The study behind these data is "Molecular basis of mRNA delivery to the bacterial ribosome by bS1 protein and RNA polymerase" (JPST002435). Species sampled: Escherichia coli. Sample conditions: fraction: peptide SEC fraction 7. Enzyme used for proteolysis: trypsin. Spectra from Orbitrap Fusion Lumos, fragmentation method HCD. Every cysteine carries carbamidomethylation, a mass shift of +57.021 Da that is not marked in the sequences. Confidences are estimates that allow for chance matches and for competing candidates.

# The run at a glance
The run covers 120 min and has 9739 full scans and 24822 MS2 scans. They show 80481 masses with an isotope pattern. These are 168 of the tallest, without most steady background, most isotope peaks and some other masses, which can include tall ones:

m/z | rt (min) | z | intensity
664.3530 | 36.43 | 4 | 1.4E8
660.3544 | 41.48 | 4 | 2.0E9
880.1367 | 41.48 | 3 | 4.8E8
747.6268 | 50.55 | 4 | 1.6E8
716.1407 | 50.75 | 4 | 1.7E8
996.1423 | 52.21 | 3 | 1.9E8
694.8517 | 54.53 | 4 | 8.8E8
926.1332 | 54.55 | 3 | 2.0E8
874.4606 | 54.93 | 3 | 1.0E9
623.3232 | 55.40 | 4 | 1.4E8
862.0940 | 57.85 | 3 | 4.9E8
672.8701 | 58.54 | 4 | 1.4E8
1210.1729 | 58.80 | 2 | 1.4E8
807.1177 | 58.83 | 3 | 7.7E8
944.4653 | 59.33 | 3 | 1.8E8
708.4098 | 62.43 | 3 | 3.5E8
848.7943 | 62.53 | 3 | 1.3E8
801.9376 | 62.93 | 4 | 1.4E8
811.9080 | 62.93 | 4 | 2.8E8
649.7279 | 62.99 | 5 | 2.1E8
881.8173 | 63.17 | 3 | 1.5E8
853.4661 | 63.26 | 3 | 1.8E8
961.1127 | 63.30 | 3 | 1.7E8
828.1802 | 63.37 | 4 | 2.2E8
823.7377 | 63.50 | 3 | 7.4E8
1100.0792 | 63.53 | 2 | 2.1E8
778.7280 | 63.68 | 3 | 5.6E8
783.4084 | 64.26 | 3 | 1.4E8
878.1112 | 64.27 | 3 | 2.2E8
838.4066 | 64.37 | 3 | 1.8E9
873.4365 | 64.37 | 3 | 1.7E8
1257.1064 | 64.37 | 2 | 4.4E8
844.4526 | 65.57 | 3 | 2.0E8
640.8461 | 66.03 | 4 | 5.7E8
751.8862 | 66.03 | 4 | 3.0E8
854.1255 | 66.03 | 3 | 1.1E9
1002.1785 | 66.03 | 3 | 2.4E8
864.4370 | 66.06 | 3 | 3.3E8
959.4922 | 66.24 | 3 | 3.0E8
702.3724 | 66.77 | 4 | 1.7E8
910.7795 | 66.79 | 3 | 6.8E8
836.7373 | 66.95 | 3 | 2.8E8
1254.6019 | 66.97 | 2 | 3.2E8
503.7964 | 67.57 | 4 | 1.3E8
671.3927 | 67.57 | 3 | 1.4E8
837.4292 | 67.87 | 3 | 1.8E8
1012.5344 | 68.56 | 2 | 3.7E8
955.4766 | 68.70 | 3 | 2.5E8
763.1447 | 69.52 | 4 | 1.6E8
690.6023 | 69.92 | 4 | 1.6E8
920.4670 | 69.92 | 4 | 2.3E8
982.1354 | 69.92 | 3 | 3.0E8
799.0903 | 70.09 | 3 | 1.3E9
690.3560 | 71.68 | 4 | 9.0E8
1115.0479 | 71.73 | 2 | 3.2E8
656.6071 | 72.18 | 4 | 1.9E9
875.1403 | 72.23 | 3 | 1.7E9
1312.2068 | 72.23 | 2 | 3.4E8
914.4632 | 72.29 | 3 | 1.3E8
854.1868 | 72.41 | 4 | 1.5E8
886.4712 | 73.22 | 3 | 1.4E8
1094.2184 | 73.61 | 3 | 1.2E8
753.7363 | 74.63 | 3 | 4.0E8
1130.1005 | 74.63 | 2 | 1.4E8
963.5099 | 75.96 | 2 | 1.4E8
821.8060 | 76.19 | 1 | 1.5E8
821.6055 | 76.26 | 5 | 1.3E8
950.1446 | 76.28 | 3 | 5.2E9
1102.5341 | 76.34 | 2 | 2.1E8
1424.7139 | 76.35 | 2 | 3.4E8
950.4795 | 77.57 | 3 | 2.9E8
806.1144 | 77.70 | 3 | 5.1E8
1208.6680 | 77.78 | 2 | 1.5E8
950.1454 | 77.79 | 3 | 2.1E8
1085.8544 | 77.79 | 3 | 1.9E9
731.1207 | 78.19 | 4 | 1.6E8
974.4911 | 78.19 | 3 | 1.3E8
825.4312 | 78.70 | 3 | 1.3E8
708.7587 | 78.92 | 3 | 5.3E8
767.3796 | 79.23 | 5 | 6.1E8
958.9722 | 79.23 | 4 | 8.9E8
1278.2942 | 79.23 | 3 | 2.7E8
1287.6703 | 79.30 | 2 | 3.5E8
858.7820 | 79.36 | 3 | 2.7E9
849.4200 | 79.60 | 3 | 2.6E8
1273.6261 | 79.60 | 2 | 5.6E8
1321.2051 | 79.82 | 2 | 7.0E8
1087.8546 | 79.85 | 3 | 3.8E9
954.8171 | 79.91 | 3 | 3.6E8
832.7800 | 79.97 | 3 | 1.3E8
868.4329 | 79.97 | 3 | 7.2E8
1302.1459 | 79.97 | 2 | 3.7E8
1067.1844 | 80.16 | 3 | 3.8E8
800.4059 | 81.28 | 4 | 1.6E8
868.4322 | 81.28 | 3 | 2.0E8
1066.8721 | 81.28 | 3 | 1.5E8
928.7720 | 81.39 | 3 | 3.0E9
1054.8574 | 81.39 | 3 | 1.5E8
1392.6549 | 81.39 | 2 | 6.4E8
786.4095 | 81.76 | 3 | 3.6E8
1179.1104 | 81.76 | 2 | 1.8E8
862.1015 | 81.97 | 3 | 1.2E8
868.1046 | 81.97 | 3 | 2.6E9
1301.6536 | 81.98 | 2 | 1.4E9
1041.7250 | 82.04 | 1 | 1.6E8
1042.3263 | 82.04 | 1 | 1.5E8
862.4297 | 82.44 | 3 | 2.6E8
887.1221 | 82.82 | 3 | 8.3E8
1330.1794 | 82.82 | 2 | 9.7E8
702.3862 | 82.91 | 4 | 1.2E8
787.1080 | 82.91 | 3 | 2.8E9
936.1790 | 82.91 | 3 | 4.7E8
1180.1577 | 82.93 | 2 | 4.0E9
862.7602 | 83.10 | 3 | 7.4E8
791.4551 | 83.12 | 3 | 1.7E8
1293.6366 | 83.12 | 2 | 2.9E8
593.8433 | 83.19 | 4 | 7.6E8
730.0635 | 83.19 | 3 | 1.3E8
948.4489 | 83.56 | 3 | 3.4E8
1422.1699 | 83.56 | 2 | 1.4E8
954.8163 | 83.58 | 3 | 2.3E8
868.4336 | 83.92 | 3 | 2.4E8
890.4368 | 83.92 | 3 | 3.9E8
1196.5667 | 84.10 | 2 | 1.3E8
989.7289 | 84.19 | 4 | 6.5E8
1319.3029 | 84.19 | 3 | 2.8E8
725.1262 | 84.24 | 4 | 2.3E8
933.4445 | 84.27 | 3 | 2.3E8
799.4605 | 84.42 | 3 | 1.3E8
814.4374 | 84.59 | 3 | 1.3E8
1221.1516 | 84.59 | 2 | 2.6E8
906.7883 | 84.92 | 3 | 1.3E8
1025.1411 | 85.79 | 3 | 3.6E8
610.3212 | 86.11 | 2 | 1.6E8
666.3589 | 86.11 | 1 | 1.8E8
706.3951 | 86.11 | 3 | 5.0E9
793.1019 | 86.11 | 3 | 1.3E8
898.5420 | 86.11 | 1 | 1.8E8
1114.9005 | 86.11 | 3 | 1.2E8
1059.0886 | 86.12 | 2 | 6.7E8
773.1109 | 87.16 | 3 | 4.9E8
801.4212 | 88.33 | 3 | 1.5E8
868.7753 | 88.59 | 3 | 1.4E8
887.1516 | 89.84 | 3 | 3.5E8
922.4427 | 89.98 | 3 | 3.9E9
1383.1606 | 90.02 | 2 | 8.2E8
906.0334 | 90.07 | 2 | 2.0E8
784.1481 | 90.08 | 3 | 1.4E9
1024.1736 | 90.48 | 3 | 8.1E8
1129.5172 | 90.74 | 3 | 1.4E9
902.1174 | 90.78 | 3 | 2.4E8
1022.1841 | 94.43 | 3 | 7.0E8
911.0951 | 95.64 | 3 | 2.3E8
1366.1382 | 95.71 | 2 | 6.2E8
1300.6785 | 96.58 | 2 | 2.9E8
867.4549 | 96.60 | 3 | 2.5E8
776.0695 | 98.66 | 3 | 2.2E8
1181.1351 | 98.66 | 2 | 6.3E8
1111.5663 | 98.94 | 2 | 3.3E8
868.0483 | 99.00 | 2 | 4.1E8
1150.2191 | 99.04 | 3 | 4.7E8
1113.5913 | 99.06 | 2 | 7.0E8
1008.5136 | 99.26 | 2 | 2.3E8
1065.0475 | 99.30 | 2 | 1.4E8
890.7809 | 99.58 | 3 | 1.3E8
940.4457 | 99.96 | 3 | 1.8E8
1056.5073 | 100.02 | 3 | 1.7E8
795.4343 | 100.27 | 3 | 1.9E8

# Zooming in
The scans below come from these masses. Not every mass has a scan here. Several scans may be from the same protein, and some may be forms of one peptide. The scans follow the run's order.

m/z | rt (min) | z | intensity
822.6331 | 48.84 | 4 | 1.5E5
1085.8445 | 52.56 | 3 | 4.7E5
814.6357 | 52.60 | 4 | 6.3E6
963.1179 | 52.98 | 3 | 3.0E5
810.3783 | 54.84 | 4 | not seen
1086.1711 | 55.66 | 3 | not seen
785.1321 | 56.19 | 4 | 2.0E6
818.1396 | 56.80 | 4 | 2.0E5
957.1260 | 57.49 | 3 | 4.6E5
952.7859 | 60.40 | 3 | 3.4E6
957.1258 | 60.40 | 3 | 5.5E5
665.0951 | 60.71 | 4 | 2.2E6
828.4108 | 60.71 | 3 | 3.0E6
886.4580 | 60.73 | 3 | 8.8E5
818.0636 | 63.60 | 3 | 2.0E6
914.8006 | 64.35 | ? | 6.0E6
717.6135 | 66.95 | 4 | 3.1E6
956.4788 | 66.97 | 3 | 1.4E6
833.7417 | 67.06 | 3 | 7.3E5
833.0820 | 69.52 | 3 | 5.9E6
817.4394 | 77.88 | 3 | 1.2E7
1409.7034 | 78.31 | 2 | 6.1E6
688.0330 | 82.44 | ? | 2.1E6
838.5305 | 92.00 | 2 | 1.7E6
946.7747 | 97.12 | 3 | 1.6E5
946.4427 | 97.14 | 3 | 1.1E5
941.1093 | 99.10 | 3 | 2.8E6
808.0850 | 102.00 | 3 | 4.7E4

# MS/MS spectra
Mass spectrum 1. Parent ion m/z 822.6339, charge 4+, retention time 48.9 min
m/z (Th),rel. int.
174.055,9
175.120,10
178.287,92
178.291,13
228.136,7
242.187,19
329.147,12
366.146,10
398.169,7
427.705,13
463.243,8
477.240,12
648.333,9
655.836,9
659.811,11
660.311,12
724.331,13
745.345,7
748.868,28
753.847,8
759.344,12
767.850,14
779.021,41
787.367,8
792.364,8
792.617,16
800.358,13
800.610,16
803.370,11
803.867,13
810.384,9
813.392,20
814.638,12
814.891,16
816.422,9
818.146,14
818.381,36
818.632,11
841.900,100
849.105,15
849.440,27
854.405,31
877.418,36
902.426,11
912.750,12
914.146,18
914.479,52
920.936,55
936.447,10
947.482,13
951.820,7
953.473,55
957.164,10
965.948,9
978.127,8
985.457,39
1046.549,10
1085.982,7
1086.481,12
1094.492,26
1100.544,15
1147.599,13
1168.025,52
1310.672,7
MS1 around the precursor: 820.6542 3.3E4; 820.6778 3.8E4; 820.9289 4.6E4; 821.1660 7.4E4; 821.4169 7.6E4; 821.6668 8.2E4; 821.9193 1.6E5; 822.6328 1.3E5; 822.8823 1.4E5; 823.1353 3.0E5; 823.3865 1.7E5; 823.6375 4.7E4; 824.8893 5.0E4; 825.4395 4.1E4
Putative IDs:
1) AAGEKPENGVFW(diox)ESAGEGEYTVADITKEDR 0.90
Fragment annotation: 841.900 = y15^2 | 920.936 = y17^2 | 953.473 = b10 | 1168.025 = y20^2 | 779.021 = y20^3 | 985.457 = y18^2 | 877.418 = y16^2 | 818.381 = p-NH3^4 | 854.405 = b9 | 748.868 = y13^2 | 1094.492 = y19^2 | 813.392 = y14^2 | 1100.544 = b11 | 767.850 = b14^2 | 803.867 = b15^2+i | 724.331 = b13^2 | 947.482 = y8 | 1147.599 = y10 | 427.705 = b9^2 | 1086.481 = y19-NH3^2+i | 660.311 = b12^2+i | 477.240 = b10^2 | 329.147 = b4 | 803.370 = b15^2 | 818.632 = p-NH3^4+i | 659.811 = b12^2 | 1046.549 = y9 | 936.447 = b10-NH3 | 366.146 = internal-FW(diox) | 175.120 = y1 | 655.836 = y11^2 | 648.333 = y5 | 1310.672 = y11 | 398.169 = internal-PENG | 1085.982 = y19-NH3^2

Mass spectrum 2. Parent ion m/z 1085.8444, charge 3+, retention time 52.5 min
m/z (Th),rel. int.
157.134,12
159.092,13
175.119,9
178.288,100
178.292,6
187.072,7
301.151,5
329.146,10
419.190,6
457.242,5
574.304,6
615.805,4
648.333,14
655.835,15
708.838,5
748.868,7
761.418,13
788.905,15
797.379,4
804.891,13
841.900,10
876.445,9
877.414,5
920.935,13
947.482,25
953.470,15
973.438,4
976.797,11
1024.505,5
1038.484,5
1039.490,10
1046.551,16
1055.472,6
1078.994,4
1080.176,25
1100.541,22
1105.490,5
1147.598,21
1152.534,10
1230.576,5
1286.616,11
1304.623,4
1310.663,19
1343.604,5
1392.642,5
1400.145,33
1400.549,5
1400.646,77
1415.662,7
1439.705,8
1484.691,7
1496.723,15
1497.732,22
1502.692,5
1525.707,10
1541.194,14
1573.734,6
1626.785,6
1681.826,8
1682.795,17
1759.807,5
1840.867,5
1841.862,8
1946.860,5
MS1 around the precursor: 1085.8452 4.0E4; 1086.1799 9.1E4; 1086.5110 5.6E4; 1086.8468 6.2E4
Relative to scan 1, this peptide measures about 32.00 Da lighter. The peaks in common include scan 1's y9, y10, y11, y11^2, y13^2, y15^2, y16^2 and y17^2.
Putative IDs:
1) AAGEKPENGVFWESAGEGEYTVADITKEDR 0.99
Fragment annotation: 1400.646 = y25^2+i | 1400.145 = y25^2 | 947.482 = y8 | 1080.176 = p-NH3^3 | 1100.541 = b11 | 1497.732 = y13+i | 1147.598 = y10 | 1310.663 = y11 | 1682.795 = y15 | 1046.551 = y9 | 1496.723 = y13 | 953.470 = b10 | 655.835 = y11^2 | 1541.194 = b29^2 | 648.333 = y5 | 920.935 = y17^2 | 159.092 = immonium W | 761.418 = y6 | 1286.616 = b12 | 841.900 = y15^2 | 329.146 = b4 | 876.445 = y7 | 175.119 = y1 | 1841.862 = y17+i | 1439.705 = y12 | 748.868 = y13^2 | 187.072 = internal-GE | 1415.662 = b13 | 1484.691 = b14-H2O | 419.190 = y3 | 1573.734 = b15 | 574.304 = y10^2 | 1038.484 = y28^3 | 1105.490 = b21^2 | 1759.807 = b17 | 1502.692 = b14 | 1840.867 = y17 | 877.414 = y16^2 | 457.242 = b5 | 301.151 = a4 | 973.438 = b19^2 | 797.379 = b8

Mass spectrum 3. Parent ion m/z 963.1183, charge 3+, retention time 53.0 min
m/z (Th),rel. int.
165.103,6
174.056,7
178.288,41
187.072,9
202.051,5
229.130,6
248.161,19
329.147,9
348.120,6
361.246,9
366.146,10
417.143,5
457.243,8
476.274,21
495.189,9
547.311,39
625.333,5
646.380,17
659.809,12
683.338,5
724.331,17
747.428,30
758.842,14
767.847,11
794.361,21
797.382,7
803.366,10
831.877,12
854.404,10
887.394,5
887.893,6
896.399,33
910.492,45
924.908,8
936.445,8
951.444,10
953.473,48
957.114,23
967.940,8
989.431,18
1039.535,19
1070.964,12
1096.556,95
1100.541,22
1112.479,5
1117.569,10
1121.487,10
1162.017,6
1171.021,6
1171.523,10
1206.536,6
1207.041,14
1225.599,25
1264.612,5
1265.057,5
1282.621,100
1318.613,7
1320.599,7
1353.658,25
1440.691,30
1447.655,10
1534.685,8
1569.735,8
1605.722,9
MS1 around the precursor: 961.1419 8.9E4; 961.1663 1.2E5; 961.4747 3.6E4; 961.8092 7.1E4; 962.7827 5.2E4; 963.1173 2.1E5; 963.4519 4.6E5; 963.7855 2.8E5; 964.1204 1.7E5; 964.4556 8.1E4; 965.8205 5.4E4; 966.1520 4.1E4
Relative to scan 1, the neutral mass is about 400.17 Da lighter. Shared peaks include that scan's b4, b9, b10, b11, b12^2, b13^2, b14^2 and b15^2. Shifted by that mass: that scan's y5 to 248.161 (y2 here), y8 to 547.311 (y5 here), y9 to 646.380 (y6 here), y10 to 747.428 (y7 here), y11 to 910.492 (y8 here).
Putative IDs:
1) AAGEKPENGVFW(diox)ESAGEGEYTVADITK 0.90
Fragment annotation: 1282.621 = y12 | 1096.556 = y10 | 953.473 = b10 | 910.492 = y8 | 547.311 = y5 | 896.399 = b17^2 | 1440.691 = y14 | 747.428 = y7 | 1353.658 = y13 | 1225.599 = y11 | 957.114 = p-H2O^3 | 1100.541 = b11 | 476.274 = y4 | 794.361 = b15-H2O^2 | 248.161 = y2 | 1039.535 = y9 | 989.431 = b19^2 | 724.331 = b13^2 | 646.380 = y6 | 758.842 = b14-H2O^2 | 1207.041 = y22-H2O^2 | 659.809 = b12^2 | 831.877 = b16^2 | 1070.964 = b20^2 | 767.847 = b14^2 | 854.404 = b9 | 803.366 = b15^2 | 1171.523 = b22^2+i | 1121.487 = b21^2 | 1447.655 = b13 | 366.146 = internal-FW(diox) | 329.147 = b4 | 187.072 = internal-GE | 361.246 = y3 | 1605.722 = b15 | 495.189 = internal-FW(diox)E | 924.908 = b18^2 | 967.940 = y17^2 | 457.243 = b5 | 1569.735 = y15 | 936.445 = b10-NH3 | 1534.685 = b14 | 1318.613 = b12 | 797.382 = b8 | 1320.599 = b25^2 | 887.893 = b17-NH3^2 | 1206.536 = b23^2 | 1171.021 = b22^2 | 1162.017 = b22-H2O^2 | 348.120 = internal-W(diox)E | 683.338 = b7 | 1112.479 = b21-H2O^2 | 887.394 = b17-H2O^2 | 1264.612 = y12-H2O

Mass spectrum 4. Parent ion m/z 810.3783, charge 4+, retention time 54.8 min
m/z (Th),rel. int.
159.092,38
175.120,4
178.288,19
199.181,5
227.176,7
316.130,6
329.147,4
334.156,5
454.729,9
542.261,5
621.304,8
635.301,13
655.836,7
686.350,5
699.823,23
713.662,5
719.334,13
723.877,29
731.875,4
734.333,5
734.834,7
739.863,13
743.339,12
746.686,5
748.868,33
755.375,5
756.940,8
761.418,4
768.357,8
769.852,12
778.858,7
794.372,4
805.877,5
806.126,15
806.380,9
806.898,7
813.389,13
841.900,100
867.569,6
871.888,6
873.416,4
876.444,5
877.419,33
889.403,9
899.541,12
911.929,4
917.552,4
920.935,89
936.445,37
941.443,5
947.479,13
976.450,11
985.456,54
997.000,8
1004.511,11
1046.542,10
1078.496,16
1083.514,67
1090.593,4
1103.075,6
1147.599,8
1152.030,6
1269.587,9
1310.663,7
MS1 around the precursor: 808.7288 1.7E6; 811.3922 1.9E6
Against scan 2, this peptide measures about 17.03 Da lighter. Recurring here: that scan's y9, y10, y11, y11^2, y13^2, y15^2, y16^2 and y17^2. Shifted by that mass: that scan's b10 to 936.445, b11 to 1083.514, b12 to 1269.587.
Putative IDs:
1) AAGEKPEN(-nh3)GVFWESAGEGEYTVADITKEDR 0.65
Fragment annotation: 841.900 = y15^2 | 920.935 = y17^2 | 1083.514 = b11 | 985.456 = y18^2 | 159.092 = immonium W | 936.445 = b10 | 748.868 = y13^2 | 877.419 = y16^2 | 699.823 = b13^2 | 1078.496 = y19^2 | 806.126 = p-NH3^4 | 739.863 = y13-H2O^2 | 635.301 = b12^2 | 719.334 = y19^3 | 813.389 = y14^2 | 947.479 = y8 | 769.852 = b15-H2O^2 | 743.339 = b14^2 | 976.450 = y18-H2O^2 | 1046.542 = y9 | 806.380 = p-NH3^4+i | 1269.587 = b12 | 1147.599 = y10 | 768.357 = y20^3 | 734.834 = b14-H2O^2+i | 655.836 = y11^2 | 778.858 = b15^2 | 1310.663 = y11 | 871.888 = b17^2 | 316.130 = internal-WE | 1152.030 = y20^2 | 542.261 = b11^2 | 734.333 = b14-H2O^2 | 334.156 = internal-FW | 876.444 = y7 | 805.877 = p-H2O^4 | 175.120 = y1 | 911.929 = y17-H2O^2 | 329.147 = b4 | 761.418 = y6

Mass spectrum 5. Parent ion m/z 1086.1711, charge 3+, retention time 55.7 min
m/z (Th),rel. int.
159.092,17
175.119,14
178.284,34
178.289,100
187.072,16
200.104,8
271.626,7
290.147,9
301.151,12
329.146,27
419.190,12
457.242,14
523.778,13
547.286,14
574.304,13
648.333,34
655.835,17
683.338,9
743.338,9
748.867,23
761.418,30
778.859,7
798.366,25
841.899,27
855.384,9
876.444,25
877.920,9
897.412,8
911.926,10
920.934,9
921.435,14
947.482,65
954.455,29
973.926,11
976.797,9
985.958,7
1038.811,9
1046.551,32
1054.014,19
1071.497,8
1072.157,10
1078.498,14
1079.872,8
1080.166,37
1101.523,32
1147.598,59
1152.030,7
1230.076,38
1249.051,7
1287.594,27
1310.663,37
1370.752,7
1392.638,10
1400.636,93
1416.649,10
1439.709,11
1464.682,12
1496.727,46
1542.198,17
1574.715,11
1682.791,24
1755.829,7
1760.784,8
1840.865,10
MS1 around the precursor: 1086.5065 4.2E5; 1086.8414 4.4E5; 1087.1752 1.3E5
Compared with scan 2, this peptide measures about 0.98 Da heavier. Recurring here: scan 2's y11^2, y12, y13, y13^2, y15, y15^2, y17 and y17^2. Moved by the same mass: that scan's b8 to 798.366, b10 to 954.455, b11 to 1101.523, b12 to 1287.594, b13 to 1416.649.
Putative IDs:
1) AAGEKPEN(deam)GVFWESAGEGEYTVADITKEDR 0.99
Fragment annotation: 1400.636 = y25^2 | 947.482 = y8 | 1147.598 = y10 | 1496.727 = y13 | 1230.076 = y22^2 | 1310.663 = y11 | 1080.166 = p-H2O^3 | 648.333 = y5 | 1046.551 = y9 | 1101.523 = b11 | 761.418 = y6 | 954.455 = b10 | 1287.594 = b12 | 329.146 = b4 | 841.899 = y15^2 | 876.444 = y7 | 798.366 = b8 | 1682.791 = y15 | 748.867 = y13^2 | 655.835 = y11^2 | 159.092 = immonium W | 187.072 = internal-GE | 457.242 = b5 | 547.286 = y4 | 921.435 = y17^2+i | 175.119 = y1 | 1078.498 = y19^2 | 523.778 = y9^2 | 574.304 = y10^2 | 1464.682 = y26^2 | 419.190 = y3 | 301.151 = a4 | 1574.715 = b15 | 1439.709 = y12 | 973.926 = b19^2 | 1416.649 = b13 | 1840.865 = y17 | 911.926 = y17-H2O^2 | 1038.811 = y28^3 | 920.934 = y17^2 | 855.384 = b9 | 683.338 = b7 | 290.147 = y2 | 743.338 = b14-H2O^2 | 200.104 = b3 | 1760.784 = b17 | 1152.030 = y20^2 | 778.859 = b15-H2O^2

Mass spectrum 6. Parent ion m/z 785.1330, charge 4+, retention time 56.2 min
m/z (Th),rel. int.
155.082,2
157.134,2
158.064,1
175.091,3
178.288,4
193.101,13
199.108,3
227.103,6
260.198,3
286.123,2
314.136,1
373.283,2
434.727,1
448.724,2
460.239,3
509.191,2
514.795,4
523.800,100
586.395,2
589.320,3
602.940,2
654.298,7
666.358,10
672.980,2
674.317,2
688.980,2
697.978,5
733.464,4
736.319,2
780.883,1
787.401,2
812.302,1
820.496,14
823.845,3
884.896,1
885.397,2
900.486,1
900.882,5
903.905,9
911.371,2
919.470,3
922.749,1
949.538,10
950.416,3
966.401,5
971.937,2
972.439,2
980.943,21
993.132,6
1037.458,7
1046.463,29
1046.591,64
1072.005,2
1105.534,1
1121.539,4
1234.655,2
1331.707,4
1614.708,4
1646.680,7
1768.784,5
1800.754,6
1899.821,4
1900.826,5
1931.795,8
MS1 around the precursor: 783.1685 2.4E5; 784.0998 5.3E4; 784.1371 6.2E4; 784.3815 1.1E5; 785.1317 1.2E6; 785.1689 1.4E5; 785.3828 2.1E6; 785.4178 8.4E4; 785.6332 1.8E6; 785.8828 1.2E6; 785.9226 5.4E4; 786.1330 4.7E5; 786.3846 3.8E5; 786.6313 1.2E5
Putative IDs:
1) TKM(ox)YKN(deam)IVDGNHQMEPGMPESFNVLLK 0.80
Fragment annotation: 523.800 = y9^2 | 1046.591 = y9 | 1046.463 = b18^2 | 980.943 = b17^2 | 820.496 = y7 | 666.358 = y12^2 | 949.538 = y8 | 1037.458 = b18-H2O^2 | 654.298 = b17^3 | 227.103 = internal-EP | 697.978 = b18^3 | 1331.707 = y12 | 1121.539 = y20^2 | 733.464 = y6 | 514.795 = y9-H2O^2 | 199.108 = internal-EP-CO | 589.320 = y10^2 | 260.198 = y2 | 972.439 = b17-NH3^2 | 674.317 = internal-PESFNV | 286.123 = internal-PGM | 586.395 = y5 | 155.082 = internal-PG | 787.401 = y14-H2O^2 | 1072.005 = y19^2 | 602.940 = b15^3 | 373.283 = y3 | 971.937 = b17-H2O^2 | 1234.655 = y11 | 780.883 = p-NH3^4 | 314.136 = internal-PES

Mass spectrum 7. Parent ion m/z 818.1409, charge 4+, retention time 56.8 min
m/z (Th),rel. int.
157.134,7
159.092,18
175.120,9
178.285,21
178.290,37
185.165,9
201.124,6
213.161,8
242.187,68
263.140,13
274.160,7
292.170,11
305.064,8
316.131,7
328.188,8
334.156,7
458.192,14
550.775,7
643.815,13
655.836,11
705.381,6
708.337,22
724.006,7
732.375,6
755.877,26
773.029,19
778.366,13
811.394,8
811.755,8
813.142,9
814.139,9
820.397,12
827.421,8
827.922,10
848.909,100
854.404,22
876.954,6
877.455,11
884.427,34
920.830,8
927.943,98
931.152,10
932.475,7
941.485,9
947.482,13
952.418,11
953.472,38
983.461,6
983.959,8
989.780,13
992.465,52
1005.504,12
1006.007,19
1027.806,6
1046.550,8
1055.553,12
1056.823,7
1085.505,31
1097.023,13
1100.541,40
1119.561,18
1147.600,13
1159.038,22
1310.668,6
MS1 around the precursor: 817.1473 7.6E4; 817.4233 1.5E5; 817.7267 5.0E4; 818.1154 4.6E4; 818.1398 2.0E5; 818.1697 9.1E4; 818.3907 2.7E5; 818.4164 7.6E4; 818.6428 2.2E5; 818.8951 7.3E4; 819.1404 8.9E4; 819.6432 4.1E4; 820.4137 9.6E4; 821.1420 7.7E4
Putative IDs:
1) AAGEKPENGVFWESAGEGE(me)YTVADITKEDR 0.35
Fragment annotation: 848.909 = y15^2 | 927.943 = y17^2 | 992.465 = y18^2 | 1100.541 = b11 | 953.472 = b10 | 884.427 = y16^2 | 1085.505 = y19^2 | 755.877 = y13^2 | 708.337 = b13^2 | 854.404 = b9 | 1159.038 = y20^2 | 773.029 = y20^3 | 159.092 = immonium W | 778.366 = b15-H2O^2 | 1147.600 = y10 | 643.815 = b12^2 | 947.482 = y8 | 820.397 = y14^2 | 655.836 = y11^2 | 175.120 = y1 | 983.959 = y18-NH3^2 | 811.394 = y14-H2O^2 | 1046.550 = y9 | 550.775 = b11^2 | 316.131 = internal-WE | 724.006 = y19^3 | 334.156 = internal-FW | 1310.668 = y11 | 201.124 = internal-TV | 983.461 = y18-H2O^2

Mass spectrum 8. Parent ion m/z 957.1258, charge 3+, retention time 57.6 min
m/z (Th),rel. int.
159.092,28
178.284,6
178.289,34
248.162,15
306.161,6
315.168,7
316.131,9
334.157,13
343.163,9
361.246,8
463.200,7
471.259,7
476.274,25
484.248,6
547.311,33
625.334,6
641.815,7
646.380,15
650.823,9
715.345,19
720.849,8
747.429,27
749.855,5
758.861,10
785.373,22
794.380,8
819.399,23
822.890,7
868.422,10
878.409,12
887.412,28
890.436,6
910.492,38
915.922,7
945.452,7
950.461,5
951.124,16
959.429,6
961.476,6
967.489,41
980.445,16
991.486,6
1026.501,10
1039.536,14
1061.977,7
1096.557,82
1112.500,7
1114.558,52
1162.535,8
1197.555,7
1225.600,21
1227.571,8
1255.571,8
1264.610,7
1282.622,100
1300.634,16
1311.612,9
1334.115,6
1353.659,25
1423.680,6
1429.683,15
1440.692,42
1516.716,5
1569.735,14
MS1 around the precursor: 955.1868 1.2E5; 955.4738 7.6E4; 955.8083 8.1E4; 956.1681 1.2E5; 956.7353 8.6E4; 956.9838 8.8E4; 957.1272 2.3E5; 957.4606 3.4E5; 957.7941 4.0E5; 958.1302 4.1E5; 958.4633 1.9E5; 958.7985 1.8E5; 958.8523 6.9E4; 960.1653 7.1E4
Relative to scan 3, the neutral mass is about 17.98 Da lighter. The peaks in common include scan 3's y8, y9, y10, y11, y12, y13, y14 and y15. Moved by the same mass, divided by the ion's charge: that scan's b12 to 1300.634, b12^2 to 650.823, b13 to 1429.683, b13^2 to 715.345, b14 to 1516.716.
Putative IDs:
1) AAGE(me)KPENGVFWESAGEGEYTVADITK 0.85
Fragment annotation: 1282.622 = y12 | 1096.557 = y10 | 1114.558 = b11 | 1440.692 = y14 | 967.489 = b10 | 910.492 = y8 | 547.311 = y5 | 159.092 = immonium W | 887.412 = b17^2 | 747.429 = y7 | 476.274 = y4 | 1353.659 = y13 | 785.373 = y15^2 | 1225.600 = y11 | 715.345 = b13^2 | 1300.634 = b12 | 951.124 = p-H2O^3 | 980.445 = b19^2 | 646.380 = y6 | 248.162 = y2 | 1429.683 = b13 | 1569.735 = y15 | 1039.536 = y9 | 334.157 = internal-FW | 878.409 = y16^2 | 758.861 = b14^2 | 868.422 = b9 | 316.131 = internal-WE | 343.163 = b4 | 650.823 = b12^2 | 1311.612 = b25^2 | 794.380 = b15^2 | 720.849 = y14^2 | 361.246 = y3 | 471.259 = b5 | 1112.500 = b21^2 | 1197.555 = b23^2 | 463.200 = internal-FWE | 1264.610 = y12-H2O | 822.890 = b16^2 | 1061.977 = b20^2 | 315.168 = a4 | 641.815 = y12^2 | 915.922 = b18^2 | 306.161 = internal-FW-CO | 484.248 = b10^2 | 749.855 = b14-H2O^2 | 1516.716 = b14 | 950.461 = b10-NH3

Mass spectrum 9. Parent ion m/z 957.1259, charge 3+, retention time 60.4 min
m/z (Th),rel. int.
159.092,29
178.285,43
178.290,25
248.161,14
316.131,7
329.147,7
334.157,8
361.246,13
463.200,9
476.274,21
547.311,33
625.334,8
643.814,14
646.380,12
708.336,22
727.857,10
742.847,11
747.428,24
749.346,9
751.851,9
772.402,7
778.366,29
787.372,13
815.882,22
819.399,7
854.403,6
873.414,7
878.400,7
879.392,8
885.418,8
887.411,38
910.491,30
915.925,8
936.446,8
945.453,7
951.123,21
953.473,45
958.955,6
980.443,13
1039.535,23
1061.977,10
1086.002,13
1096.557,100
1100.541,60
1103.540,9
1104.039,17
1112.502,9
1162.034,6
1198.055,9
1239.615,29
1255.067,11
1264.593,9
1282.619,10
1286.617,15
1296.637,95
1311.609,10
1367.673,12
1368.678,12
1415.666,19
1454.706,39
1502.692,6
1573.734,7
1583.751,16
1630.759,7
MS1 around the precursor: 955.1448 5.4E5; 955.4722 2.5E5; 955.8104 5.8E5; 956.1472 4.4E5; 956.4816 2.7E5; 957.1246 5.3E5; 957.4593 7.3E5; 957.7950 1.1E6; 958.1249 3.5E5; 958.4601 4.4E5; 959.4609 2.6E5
Same precursor as scan 8, but 3 min later. A modification may sit on another residue here, which would move the fragments between the two sites. Recurring here: that scan's y3, y4, y5, y6, y7, y8, y9 and y10.
Putative IDs:
1) AAGEKPENGVFWESAGE(me)GEYTVADITK 0.90
Fragment annotation: 1096.557 = y10 | 1296.637 = y12 | 1100.541 = b11 | 953.473 = b10 | 1454.706 = y14 | 887.411 = b17^2 | 547.311 = y5 | 910.491 = y8 | 159.092 = immonium W | 1239.615 = y11 | 778.366 = b15-H2O^2 | 747.428 = y7 | 1039.535 = y9 | 815.882 = b16^2 | 708.336 = b13^2 | 951.123 = p-H2O^3 | 476.274 = y4 | 1415.666 = b13 | 1583.751 = y15 | 1286.617 = b12 | 248.161 = y2 | 643.814 = b12^2 | 980.443 = b19^2 | 361.246 = y3 | 787.372 = b15^2 | 1368.678 = y13+i | 1367.673 = y13 | 646.380 = y6 | 1255.067 = b24^2 | 742.847 = b14-H2O^2 | 1061.977 = b20^2 | 1311.609 = b25^2 | 727.857 = y14^2 | 1198.055 = y22-H2O^2 | 1112.502 = b21^2 | 751.851 = b14^2 | 463.200 = internal-FWE | 334.157 = internal-FW | 936.446 = b10-NH3 | 915.925 = b18^2 | 885.418 = y16^2 | 329.147 = b4 | 1630.759 = b16 | 1573.734 = b15 | 878.400 = b17-H2O^2 | 316.131 = internal-WE | 854.403 = b9 | 1162.034 = b22^2 | 958.955 = y17^2 | 1502.692 = b14

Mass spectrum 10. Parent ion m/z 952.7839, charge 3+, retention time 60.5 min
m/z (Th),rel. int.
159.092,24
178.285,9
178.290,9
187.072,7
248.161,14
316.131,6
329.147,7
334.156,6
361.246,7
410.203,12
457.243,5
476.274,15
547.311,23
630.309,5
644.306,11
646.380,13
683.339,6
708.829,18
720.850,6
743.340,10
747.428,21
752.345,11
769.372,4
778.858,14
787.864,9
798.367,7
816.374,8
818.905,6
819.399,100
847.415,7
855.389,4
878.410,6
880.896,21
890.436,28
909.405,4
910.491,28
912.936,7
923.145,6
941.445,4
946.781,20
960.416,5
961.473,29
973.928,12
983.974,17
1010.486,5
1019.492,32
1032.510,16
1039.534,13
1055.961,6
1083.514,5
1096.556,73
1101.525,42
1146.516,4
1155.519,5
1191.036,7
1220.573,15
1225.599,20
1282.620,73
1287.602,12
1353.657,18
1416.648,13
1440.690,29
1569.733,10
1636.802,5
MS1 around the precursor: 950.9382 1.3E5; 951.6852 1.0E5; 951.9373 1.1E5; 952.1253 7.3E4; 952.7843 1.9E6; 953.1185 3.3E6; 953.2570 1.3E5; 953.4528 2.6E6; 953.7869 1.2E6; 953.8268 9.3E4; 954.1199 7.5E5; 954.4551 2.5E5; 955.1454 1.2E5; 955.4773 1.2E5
Relative to scan 5, the neutral mass is about 400.16 Da lighter. The peaks in common include that scan's b5, b7, b8, b9, b11, b12, b13 and b19^2. Shifted by that mass: that scan's y7 to 476.274 (y4 here), y8 to 547.311 (y5 here), y9 to 646.380 (y6 here), y10 to 747.428 (y7 here), y11 to 910.491 (y8 here).
Putative IDs:
1) AAGEKPEN(deam)GVFWESAGEGEYTVADITK 0.99
Fragment annotation: 1282.620 = y12 | 1096.556 = y10 | 1101.525 = b11 | 1440.690 = y14 | 910.491 = y8 | 159.092 = immonium W | 547.311 = y5 | 880.896 = b17^2 | 747.428 = y7 | 1225.599 = y11 | 946.781 = p-H2O^3 | 1353.657 = y13 | 708.829 = b13^2 | 476.274 = y4 | 778.858 = b15-H2O^2 | 248.161 = y2 | 1416.648 = b13 | 1039.534 = y9 | 646.380 = y6 | 973.928 = b19^2 | 1287.602 = b12 | 644.306 = b12^2 | 752.345 = b14^2 | 1569.733 = y15 | 743.340 = b14-H2O^2 | 787.864 = b15^2 | 816.374 = b16^2 | 361.246 = y3 | 187.072 = internal-GE | 798.367 = b8 | 1191.036 = b23^2 | 329.147 = b4 | 683.339 = b7 | 316.131 = internal-WE | 334.156 = internal-FW | 878.410 = y16^2 | 720.850 = y14^2 | 457.243 = b5 | 1155.519 = b22^2 | 1083.514 = b11-H2O | 855.389 = b9 | 1146.516 = b22-H2O^2 | 909.405 = b18^2

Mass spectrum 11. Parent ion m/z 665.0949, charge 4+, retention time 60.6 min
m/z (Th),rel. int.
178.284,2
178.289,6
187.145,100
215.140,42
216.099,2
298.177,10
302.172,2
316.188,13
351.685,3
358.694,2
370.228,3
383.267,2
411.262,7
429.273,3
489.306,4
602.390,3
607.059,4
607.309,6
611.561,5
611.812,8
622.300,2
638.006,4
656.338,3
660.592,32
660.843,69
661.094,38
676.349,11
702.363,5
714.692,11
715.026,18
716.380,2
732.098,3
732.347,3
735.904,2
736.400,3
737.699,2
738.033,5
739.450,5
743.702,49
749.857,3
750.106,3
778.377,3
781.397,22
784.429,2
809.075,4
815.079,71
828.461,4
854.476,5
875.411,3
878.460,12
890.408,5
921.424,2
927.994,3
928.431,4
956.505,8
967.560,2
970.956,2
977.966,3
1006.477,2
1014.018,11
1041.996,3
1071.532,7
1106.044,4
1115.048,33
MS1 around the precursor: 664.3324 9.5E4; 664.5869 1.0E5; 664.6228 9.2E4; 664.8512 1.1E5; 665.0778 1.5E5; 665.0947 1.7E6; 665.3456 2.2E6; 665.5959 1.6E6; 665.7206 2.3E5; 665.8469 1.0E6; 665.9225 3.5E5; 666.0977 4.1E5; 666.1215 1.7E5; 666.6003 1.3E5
Putative IDs:
1) TLTISDN(deam)GVGMTRDEVIDHLGTIAK 0.98
Fragment annotation: 187.145 = a2 | 815.079 = y23^3 | 660.843 = p-NH3^4 | 743.702 = y21^3 | 215.140 = b2 | 661.094 = p-NH3^4+i | 1115.048 = y21^2 | 660.592 = p-H2O^4 | 781.397 = y22^3 | 715.026 = y20^3+i | 316.188 = b3 | 878.460 = y16^2 | 1014.018 = y19^2 | 676.349 = y19^3 | 714.692 = y20^3 | 298.177 = b3-H2O | 956.505 = y18^2 | 611.812 = y23^4+i | 1071.532 = y20^2 | 411.262 = b4-H2O | 611.561 = y23^4 | 739.450 = y7 | 854.476 = y8 | 1106.044 = y21-H2O^2 | 489.306 = y5 | 638.006 = y18^3 | 927.994 = y17^2 | 370.228 = y7^2 | 429.273 = b4 | 602.390 = y6 | 967.560 = y9 | 784.429 = y14^2 | 302.172 = internal-TIS

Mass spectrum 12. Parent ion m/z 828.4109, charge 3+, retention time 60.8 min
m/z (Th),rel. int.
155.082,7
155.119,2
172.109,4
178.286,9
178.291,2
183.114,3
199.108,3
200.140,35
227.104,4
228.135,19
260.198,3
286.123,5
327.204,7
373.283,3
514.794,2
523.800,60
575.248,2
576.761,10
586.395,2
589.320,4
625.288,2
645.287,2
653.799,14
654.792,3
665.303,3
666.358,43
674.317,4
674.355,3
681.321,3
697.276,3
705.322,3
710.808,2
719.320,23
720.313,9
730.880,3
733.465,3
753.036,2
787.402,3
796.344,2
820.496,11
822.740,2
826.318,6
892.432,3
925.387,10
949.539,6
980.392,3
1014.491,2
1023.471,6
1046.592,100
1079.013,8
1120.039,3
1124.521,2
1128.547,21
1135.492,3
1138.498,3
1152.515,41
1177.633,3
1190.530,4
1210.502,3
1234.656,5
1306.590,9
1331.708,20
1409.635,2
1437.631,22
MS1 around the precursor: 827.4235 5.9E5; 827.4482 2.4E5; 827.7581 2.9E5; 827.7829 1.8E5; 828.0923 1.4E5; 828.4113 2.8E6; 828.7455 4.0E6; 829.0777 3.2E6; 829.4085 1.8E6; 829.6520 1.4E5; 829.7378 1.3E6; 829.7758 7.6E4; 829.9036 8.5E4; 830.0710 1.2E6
Putative IDs: unassigned

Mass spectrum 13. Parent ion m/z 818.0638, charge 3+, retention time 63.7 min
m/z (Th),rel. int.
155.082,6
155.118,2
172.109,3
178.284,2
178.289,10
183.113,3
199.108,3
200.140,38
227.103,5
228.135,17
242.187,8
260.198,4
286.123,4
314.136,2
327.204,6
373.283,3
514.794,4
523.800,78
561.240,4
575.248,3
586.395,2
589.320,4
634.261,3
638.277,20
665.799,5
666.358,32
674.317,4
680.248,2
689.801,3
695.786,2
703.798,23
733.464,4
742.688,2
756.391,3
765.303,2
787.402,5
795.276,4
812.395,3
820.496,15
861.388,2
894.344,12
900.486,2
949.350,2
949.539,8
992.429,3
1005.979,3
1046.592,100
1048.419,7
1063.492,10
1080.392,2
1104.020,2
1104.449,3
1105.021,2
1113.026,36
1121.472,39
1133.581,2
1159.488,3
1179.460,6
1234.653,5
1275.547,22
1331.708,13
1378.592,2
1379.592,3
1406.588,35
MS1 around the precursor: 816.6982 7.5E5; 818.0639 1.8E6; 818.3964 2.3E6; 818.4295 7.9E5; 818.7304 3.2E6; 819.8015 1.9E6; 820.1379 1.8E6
Putative IDs:
1) NIVDGN(-nh3)HQMEPGMPESFNVLLK 0.55
2) NIVDGNHQ(-nh3)MEPGMPESFNVLLK 0.15
Too few site-determining ions to place the modification firmly.
Fragment annotation under the best match: 1046.592 = y9 | 523.800 = y9^2 | 1121.472 = b10 | 200.140 = a2 | 1113.026 = y20^2 | 1406.588 = b13 | 666.358 = y12^2 | 703.798 = b13^2 | 1275.547 = b12 | 638.277 = b12^2 | 228.135 = b2 | 820.496 = y7 | 1331.708 = y12 | 1063.492 = y19^2 | 949.539 = y8 | 242.187 = y2-H2O | 327.204 = b3 | 155.082 = internal-PG | 1234.653 = y11 | 227.103 = internal-EP | 286.123 = internal-PGM | 561.240 = b10^2 | 260.198 = y2 | 514.794 = y9-H2O^2 | 733.464 = y6 | 674.317 = internal-PESFNV | 589.320 = y10^2 | 992.429 = b9 | 1005.979 = y18^2 | 373.283 = y3 | 1104.449 = b10-NH3 | 199.108 = internal-EP-CO | 575.248 = internal-PESFN | 812.395 = p-NH3^3 | 1379.592 = a13+i | 1378.592 = a13 | 861.388 = b8 | 586.395 = y5 | 1104.020 = y20-H2O^2 | 314.136 = internal-PES

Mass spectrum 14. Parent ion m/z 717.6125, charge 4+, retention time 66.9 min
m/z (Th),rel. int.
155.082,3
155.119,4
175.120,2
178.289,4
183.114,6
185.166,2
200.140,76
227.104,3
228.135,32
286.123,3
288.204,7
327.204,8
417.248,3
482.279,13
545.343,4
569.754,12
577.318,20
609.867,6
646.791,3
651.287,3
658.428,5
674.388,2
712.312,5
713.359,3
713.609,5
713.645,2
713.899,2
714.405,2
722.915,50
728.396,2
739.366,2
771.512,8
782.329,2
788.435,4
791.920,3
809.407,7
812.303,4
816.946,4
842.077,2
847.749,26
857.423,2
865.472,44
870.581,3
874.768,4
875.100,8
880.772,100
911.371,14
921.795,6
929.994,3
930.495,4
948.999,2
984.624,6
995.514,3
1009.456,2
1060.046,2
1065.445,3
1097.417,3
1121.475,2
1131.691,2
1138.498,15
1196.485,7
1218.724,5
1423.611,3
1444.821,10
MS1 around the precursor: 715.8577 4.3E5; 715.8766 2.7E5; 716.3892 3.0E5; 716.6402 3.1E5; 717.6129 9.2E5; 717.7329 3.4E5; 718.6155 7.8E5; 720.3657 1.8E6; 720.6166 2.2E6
Putative IDs:
1) NIVDGNHQMEPGMPESFNVLLKEIR 0.99
Fragment annotation: 880.772 = y23^3 | 200.140 = a2 | 722.915 = y12^2 | 865.472 = y15^2 | 228.135 = b2 | 847.749 = y22^3 | 577.318 = y15^3 | 1138.498 = b10 | 482.279 = y12^3 | 569.754 = b10^2 | 1444.821 = y12 | 771.512 = y6 | 327.204 = b3 | 288.204 = y2 | 809.407 = y21^3 | 984.624 = y8 | 609.867 = y10^2 | 1218.724 = y10 | 658.428 = y5 | 712.312 = b13^2 | 713.609 = p-NH3^4+i | 816.946 = y14^2 | 788.435 = y13^2 | 545.343 = y4 | 930.495 = y16^2+i | 713.359 = p-NH3^4 | 646.791 = b12^2 | 155.082 = internal-PG | 417.248 = y3 | 286.123 = internal-PGM | 1423.611 = b13 | 227.104 = internal-EP | 995.514 = y17^2 | 929.994 = y16^2 | 870.581 = y7 | 714.405 = y12-NH3^2 | 674.388 = y11^2 | 1131.691 = y9 | 1121.475 = b10-NH3 | 175.120 = y1 | 1009.456 = b9

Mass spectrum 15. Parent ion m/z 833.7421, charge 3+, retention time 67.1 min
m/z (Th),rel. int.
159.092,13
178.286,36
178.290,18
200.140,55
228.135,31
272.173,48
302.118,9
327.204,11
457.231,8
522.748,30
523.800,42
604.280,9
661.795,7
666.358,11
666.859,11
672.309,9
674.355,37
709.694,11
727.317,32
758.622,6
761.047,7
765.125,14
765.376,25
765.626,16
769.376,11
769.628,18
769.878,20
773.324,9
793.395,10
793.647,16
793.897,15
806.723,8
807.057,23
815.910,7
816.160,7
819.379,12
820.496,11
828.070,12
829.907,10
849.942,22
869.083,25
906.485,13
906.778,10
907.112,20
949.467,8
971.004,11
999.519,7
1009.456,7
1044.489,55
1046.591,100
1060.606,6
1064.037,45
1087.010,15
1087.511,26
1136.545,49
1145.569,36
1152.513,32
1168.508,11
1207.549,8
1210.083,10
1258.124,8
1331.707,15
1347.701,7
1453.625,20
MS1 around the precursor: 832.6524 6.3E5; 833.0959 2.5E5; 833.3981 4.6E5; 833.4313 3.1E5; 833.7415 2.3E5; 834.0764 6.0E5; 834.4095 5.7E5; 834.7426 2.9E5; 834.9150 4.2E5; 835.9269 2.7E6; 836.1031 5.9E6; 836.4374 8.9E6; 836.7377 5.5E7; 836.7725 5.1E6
Putative IDs:
1) NIVDGNHQME(me)P(ox)GMPESFNVLLK 0.20
2) NIVDGNHQME(me)PGM(ox)PESFNVLLK 0.15
Too few site-determining ions to place the modification firmly.
Fragment annotation under the best match: 1046.591 = y9 | 200.140 = a2 | 1136.545 = y20^2 | 523.800 = y9^2 | 674.355 = y12^2 | 1152.513 = b10 | 727.317 = b13^2 | 228.135 = b2 | 1087.511 = y19^2+i | 1453.625 = b13 | 1087.010 = y19^2 | 828.070 = p-NH3^3 | 820.496 = y7 | 327.204 = b3 | 302.118 = internal-P(ox)GM | 661.795 = b12^2 | 1009.456 = b9 | 1347.701 = y12

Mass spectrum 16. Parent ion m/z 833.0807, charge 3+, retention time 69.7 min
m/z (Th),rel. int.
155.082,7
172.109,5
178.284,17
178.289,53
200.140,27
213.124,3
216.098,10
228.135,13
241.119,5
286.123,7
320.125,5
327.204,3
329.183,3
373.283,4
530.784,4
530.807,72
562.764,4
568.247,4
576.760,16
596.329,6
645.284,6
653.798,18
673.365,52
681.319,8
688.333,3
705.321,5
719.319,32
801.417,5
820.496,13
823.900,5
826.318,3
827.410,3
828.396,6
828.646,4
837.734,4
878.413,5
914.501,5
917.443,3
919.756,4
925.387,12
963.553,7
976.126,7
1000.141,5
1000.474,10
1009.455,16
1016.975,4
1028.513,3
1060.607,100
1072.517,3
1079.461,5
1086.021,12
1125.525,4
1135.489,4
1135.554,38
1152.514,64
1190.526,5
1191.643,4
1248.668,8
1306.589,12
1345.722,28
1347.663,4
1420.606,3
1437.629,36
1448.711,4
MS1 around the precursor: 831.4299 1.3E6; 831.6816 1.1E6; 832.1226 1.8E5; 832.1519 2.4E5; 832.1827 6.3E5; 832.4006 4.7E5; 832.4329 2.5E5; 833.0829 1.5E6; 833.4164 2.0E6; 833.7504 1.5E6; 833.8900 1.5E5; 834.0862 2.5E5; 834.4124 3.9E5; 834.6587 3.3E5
Compared with scan 14, this peptide measures about 370.20 Da lighter. The peaks in common include scan 14's b2, b3 and b9.
Putative IDs:
1) NIVDGNHQME(me)PGMPE(me)SFNVLLK 0.90
Fragment annotation: 1060.607 = y9 | 530.807 = y9^2 | 1152.514 = b10 | 673.365 = y12^2 | 1135.554 = y20^2 | 1437.629 = b13 | 719.319 = b13^2 | 1345.722 = y12 | 200.140 = a2 | 653.798 = b12^2 | 576.760 = b10^2 | 1009.455 = b9 | 820.496 = y7 | 228.135 = b2 | 1086.021 = y19^2 | 1306.589 = b12 | 1248.668 = y11 | 963.553 = y8 | 286.123 = internal-PGM | 155.082 = internal-PG | 596.329 = y10^2 | 645.284 = b12-NH3^2 | 878.413 = b8 | 241.119 = internal-E(me)P | 801.417 = y14-H2O^2 | 1135.489 = b10-NH3 | 373.283 = y3 | 568.247 = b10-NH3^2 | 1191.643 = y10 | 1028.513 = y18^2 | 213.124 = internal-E(me)P-CO | 827.410 = p-NH3^3 | 1420.606 = b13-NH3 | 688.333 = internal-PE(me)SFNV | 327.204 = b3

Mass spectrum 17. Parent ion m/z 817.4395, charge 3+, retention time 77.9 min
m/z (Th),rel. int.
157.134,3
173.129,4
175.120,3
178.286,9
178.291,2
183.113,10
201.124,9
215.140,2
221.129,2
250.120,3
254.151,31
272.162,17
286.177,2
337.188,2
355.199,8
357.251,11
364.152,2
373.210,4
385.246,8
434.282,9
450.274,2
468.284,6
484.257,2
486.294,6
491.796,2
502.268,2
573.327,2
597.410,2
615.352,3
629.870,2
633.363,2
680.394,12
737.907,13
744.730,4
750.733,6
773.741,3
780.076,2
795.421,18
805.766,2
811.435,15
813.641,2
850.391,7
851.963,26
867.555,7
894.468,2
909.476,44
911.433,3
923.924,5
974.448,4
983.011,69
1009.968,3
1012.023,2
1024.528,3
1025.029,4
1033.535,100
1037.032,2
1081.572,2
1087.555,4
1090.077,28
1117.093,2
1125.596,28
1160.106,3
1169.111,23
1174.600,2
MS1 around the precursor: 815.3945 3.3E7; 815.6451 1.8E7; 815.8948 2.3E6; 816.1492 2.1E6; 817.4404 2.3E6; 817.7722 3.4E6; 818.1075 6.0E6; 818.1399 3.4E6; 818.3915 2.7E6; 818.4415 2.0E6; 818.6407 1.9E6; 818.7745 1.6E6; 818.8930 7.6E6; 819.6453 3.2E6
Putative IDs:
1) ISALTFDLDDTLYDNRPVILR 0.99
Fragment annotation: 1033.535 = y17^2 | 983.011 = y16^2 | 909.476 = y15^2 | 254.151 = b3-H2O | 1090.077 = y18^2 | 1125.596 = y19^2 | 851.963 = y14^2 | 1169.111 = y20^2 | 795.421 = y13^2 | 272.162 = b3 | 811.435 = p-H2O^3 | 737.907 = y12^2 | 680.394 = y11^2 | 357.251 = a4 | 183.113 = b2-H2O | 434.282 = y7^2 | 201.124 = b2 | 385.246 = b4 | 867.555 = y7 | 468.284 = b5-H2O | 486.294 = b5 | 750.733 = y19^3 | 173.129 = a2 | 1025.029 = y17-NH3^2 | 373.210 = internal-SALT | 175.120 = y1 | 615.352 = b6-H2O | 1024.528 = y17-H2O^2 | 1160.106 = y20-H2O^2 | 597.410 = y5 | 1117.093 = y19-NH3^2 | 633.363 = b6 | 573.327 = y9^2 | 1081.572 = y18-NH3^2 | 286.177 = internal-ALT | 364.152 = internal-TFD | 491.796 = y8^2 | 629.870 = y10^2 | 215.140 = internal-LT

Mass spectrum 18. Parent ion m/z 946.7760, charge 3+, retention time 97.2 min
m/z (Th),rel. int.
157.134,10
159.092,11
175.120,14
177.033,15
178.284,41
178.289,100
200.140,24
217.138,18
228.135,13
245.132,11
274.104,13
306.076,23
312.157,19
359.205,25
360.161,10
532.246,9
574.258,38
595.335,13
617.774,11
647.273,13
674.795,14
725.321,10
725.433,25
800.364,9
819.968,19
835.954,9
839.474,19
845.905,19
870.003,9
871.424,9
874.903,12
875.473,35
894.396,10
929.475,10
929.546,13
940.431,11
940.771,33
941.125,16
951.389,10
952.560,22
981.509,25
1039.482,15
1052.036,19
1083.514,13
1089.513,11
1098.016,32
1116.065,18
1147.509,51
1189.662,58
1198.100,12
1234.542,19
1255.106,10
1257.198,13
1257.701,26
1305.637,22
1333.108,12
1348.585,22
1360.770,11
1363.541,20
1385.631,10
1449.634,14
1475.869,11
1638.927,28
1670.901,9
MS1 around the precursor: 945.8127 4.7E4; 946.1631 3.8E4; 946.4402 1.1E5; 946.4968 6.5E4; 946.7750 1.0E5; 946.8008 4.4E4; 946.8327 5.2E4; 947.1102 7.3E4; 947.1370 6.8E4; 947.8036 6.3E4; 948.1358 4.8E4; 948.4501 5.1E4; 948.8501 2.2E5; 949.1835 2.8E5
Putative IDs:
1) MLDTADLLDTWLTNSPVQM(ox)EDEQR with an M+1 precursor 0.99
Fragment annotation: 1147.509 = y9 | 574.258 = y9^2 | 940.771 = p-NH3^3 | 1348.585 = y11 | 1234.542 = y10 | 217.138 = a2 | 1039.482 = y17^2 | 175.120 = y1 | 674.795 = y11^2 | 1449.634 = y12 | 1083.514 = y9-CH4SO | 647.273 = b6 | 874.903 = y14^2 | 940.431 = p-H2O^3 | 1089.513 = b10 | 159.092 = immonium W | 245.132 = b2 | 617.774 = y10^2 | 360.161 = b3 | 951.389 = y7 | 725.321 = y12^2 | 1385.631 = y12-CH4SO | 532.246 = b5

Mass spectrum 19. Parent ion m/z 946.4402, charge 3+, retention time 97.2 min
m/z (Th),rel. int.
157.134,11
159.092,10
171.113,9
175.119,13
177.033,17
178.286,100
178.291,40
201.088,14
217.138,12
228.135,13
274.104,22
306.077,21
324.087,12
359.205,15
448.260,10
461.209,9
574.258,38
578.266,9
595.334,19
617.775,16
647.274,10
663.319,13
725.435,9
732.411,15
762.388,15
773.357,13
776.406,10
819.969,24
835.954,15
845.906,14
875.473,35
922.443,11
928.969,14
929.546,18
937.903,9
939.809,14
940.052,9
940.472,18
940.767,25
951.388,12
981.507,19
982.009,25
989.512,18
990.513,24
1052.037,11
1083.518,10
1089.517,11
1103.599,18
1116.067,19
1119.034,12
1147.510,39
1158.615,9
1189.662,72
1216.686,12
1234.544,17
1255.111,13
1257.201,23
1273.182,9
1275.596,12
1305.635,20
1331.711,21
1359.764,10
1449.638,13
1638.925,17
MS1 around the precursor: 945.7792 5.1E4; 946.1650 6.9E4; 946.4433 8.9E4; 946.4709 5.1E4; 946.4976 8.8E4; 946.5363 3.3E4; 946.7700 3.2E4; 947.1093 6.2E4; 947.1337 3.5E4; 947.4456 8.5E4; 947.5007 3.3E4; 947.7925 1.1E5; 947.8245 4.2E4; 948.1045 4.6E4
Putative IDs:
1) MLDTADLLDTWLTNSPVQM(ox)EDEQR 0.90
Fragment annotation: 1147.510 = y9 | 574.258 = y9^2 | 940.767 = p-NH3^3 | 1234.544 = y10 | 617.775 = y10^2 | 1449.638 = y12 | 175.119 = y1 | 773.357 = y13-NH3^2 | 1275.596 = b11 | 217.138 = a2 | 951.388 = y7 | 1089.517 = b10 | 1083.518 = y9-CH4SO | 647.274 = b6 | 159.092 = immonium W | 461.209 = b4

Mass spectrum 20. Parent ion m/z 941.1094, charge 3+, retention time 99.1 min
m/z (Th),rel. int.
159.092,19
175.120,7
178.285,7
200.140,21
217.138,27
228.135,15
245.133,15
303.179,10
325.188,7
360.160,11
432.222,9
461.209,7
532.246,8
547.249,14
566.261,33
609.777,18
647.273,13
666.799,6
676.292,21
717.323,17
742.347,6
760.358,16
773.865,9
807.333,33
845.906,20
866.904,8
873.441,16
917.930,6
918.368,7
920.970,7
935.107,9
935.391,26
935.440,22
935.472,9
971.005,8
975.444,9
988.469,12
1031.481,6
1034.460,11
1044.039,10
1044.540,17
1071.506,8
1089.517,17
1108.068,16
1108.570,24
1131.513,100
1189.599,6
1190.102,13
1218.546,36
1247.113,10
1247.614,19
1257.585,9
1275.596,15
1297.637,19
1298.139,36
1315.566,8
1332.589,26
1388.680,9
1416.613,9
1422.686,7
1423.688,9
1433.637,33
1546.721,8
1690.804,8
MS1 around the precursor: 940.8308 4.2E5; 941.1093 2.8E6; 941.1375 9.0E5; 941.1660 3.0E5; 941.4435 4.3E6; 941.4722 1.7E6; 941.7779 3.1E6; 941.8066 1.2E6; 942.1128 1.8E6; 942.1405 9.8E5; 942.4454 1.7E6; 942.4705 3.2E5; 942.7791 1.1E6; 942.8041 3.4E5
Compared with scan 19, this peptide measures about 15.99 Da lighter. Recurring here: that scan's b4, b6, b10, b11 and y1. Moved by the same mass, divided by the ion's charge: that scan's y7 to 935.391, y9 to 1131.513, y9^2 to 566.261, y10 to 1218.546, y10^2 to 609.777.
Putative IDs:
1) MLDTADLLDTWLTNSPVQMEDEQR 0.99
Fragment annotation: 1131.513 = y9 | 1218.546 = y10 | 566.261 = y9^2 | 1433.637 = y12 | 807.333 = y6 | 217.138 = a2 | 1332.589 = y11 | 935.391 = y7 | 935.440 = p-NH3^3 | 200.140 = internal-VQ-CO | 676.292 = y5 | 159.092 = immonium W | 609.777 = y10^2 | 1089.517 = b10 | 717.323 = y12^2 | 760.358 = b7 | 873.441 = b8 | 245.133 = b2 | 228.135 = internal-VQ | 1275.596 = b11 | 547.249 = y4 | 647.273 = b6 | 988.469 = b9 | 1034.460 = y8 | 360.160 = b3 | 303.179 = y2 | 1257.585 = b11-H2O | 935.107 = p-H2O^3 | 773.865 = y13^2 | 1416.613 = y12-NH3 | 432.222 = y3 | 1388.680 = b12 | 532.246 = b5 | 1690.804 = b15 | 1071.506 = b10-H2O | 1315.566 = y11-NH3 | 866.904 = y14^2 | 1546.721 = y13 | 461.209 = b4 | 175.120 = y1 | 325.188 = internal-PVQ | 918.368 = y7-NH3 | 666.799 = y11^2 | 742.347 = b7-H2O | 1031.481 = y17^2

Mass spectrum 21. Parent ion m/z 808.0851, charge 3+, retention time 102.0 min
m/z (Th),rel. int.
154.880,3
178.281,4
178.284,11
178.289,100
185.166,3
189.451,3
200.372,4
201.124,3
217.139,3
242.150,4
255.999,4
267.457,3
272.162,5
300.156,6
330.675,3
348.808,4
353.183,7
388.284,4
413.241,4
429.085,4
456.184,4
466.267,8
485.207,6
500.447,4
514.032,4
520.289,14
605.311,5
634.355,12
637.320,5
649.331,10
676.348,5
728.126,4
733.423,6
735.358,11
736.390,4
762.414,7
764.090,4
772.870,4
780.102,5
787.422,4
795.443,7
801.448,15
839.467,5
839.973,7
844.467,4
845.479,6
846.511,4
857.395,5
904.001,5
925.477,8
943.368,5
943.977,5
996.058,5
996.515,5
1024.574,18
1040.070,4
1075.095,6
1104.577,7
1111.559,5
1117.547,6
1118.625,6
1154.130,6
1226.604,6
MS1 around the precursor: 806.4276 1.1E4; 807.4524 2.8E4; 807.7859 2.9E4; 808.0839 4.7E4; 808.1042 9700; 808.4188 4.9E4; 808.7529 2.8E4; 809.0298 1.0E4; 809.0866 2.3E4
Putative IDs:
1) (pyro)-QQILADLFGQVTEAYIEPTFR 0.90
Fragment annotation: 520.289 = y4 | 649.331 = y5 | 925.477 = y7 | 466.267 = b4 | 353.183 = b3 | 762.414 = y6 | 1226.604 = y10 | 996.515 = y8
Looks chimeric with: IGTTGAIQPHINVGDVLVTTASVR [z=3] - 272.162 = b3 | 634.355 = y6 | 733.423 = y7 | 839.467 = b9

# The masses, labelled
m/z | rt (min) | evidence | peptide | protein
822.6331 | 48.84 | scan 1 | AAGEKPENGVFW(diox)ESAGEGEYTVADITKEDR | htpG
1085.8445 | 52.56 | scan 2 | AAGEKPENGVFWESAGEGEYTVADITKEDR | htpG
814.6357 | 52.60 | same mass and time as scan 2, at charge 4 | AAGEKPENGVFWESAGEGEYTVADITKEDR | htpG
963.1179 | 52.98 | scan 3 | AAGEKPENGVFW(diox)ESAGEGEYTVADITK | htpG
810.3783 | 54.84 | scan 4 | AAGEKPEN(-nh3)GVFWESAGEGEYTVADITKEDR (uncertain) | htpG, if the peptide is right
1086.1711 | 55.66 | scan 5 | AAGEKPEN(deam)GVFWESAGEGEYTVADITKEDR | htpG
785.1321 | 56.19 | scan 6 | TKM(ox)YKN(deam)IVDGNHQMEPGMPESFNVLLK (uncertain) | rpoB, if the peptide is right
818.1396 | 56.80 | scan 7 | AAGEKPENGVFWESAGEGE(me)YTVADITKEDR (only a guess) | htpG, if the peptide is right
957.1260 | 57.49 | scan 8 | AAGE(me)KPENGVFWESAGEGEYTVADITK | htpG
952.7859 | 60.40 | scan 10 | AAGEKPEN(deam)GVFWESAGEGEYTVADITK | htpG
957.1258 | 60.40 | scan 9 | AAGEKPENGVFWESAGE(me)GEYTVADITK | htpG
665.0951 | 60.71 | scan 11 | TLTISDN(deam)GVGMTRDEVIDHLGTIAK | htpG
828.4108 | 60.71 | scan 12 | no label | -
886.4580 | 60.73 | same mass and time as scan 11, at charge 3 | TLTISDN(deam)GVGMTRDEVIDHLGTIAK | htpG
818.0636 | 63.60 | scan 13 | NIVDGN(-nh3)HQMEPGMPESFNVLLK (uncertain) | rpoB, if the peptide is right
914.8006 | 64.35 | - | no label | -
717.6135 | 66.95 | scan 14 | NIVDGNHQMEPGMPESFNVLLKEIR | rpoB
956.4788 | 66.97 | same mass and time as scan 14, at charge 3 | NIVDGNHQMEPGMPESFNVLLKEIR | rpoB
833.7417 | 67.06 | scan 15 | NIVDGNHQME(me)P(ox)GMPESFNVLLK (only a guess) | rpoB, if the peptide is right
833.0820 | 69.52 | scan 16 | NIVDGNHQME(me)PGMPE(me)SFNVLLK | rpoB
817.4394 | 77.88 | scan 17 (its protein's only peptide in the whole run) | ISALTFDLDDTLYDNRPVILR | yigB (rests on one peptide)
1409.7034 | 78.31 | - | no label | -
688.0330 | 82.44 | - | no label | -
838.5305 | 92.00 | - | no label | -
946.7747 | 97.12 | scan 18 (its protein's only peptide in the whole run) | MLDTADLLDTWLTNSPVQM(ox)EDEQR with an M+1 precursor | yebG (rests on one peptide)
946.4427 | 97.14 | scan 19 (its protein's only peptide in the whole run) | MLDTADLLDTWLTNSPVQM(ox)EDEQR | yebG (rests on one peptide)
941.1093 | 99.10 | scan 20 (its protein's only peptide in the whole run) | MLDTADLLDTWLTNSPVQMEDEQR | yebG (rests on one peptide)
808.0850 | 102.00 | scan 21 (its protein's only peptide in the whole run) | (pyro)-QQILADLFGQVTEAYIEPTFR | maa (rests on one peptide)

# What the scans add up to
- Scans 1, 2, 3, 5, 8, 9, 10 and 11: 3 peptides of Chaperone protein HtpG (htpG, P0A6Z5). These scans cover residues 75-99 and 143-172 of its 624 residues. Scans 4 and 7 may belong here too.
- Scans 14 and 16: 2 peptides of DNA-directed RNA polymerase subunit beta (rpoB, P0A8V4). These scans cover residues 1307-1331 of its 1342 residues. Scans 6, 13 and 15 may belong here too.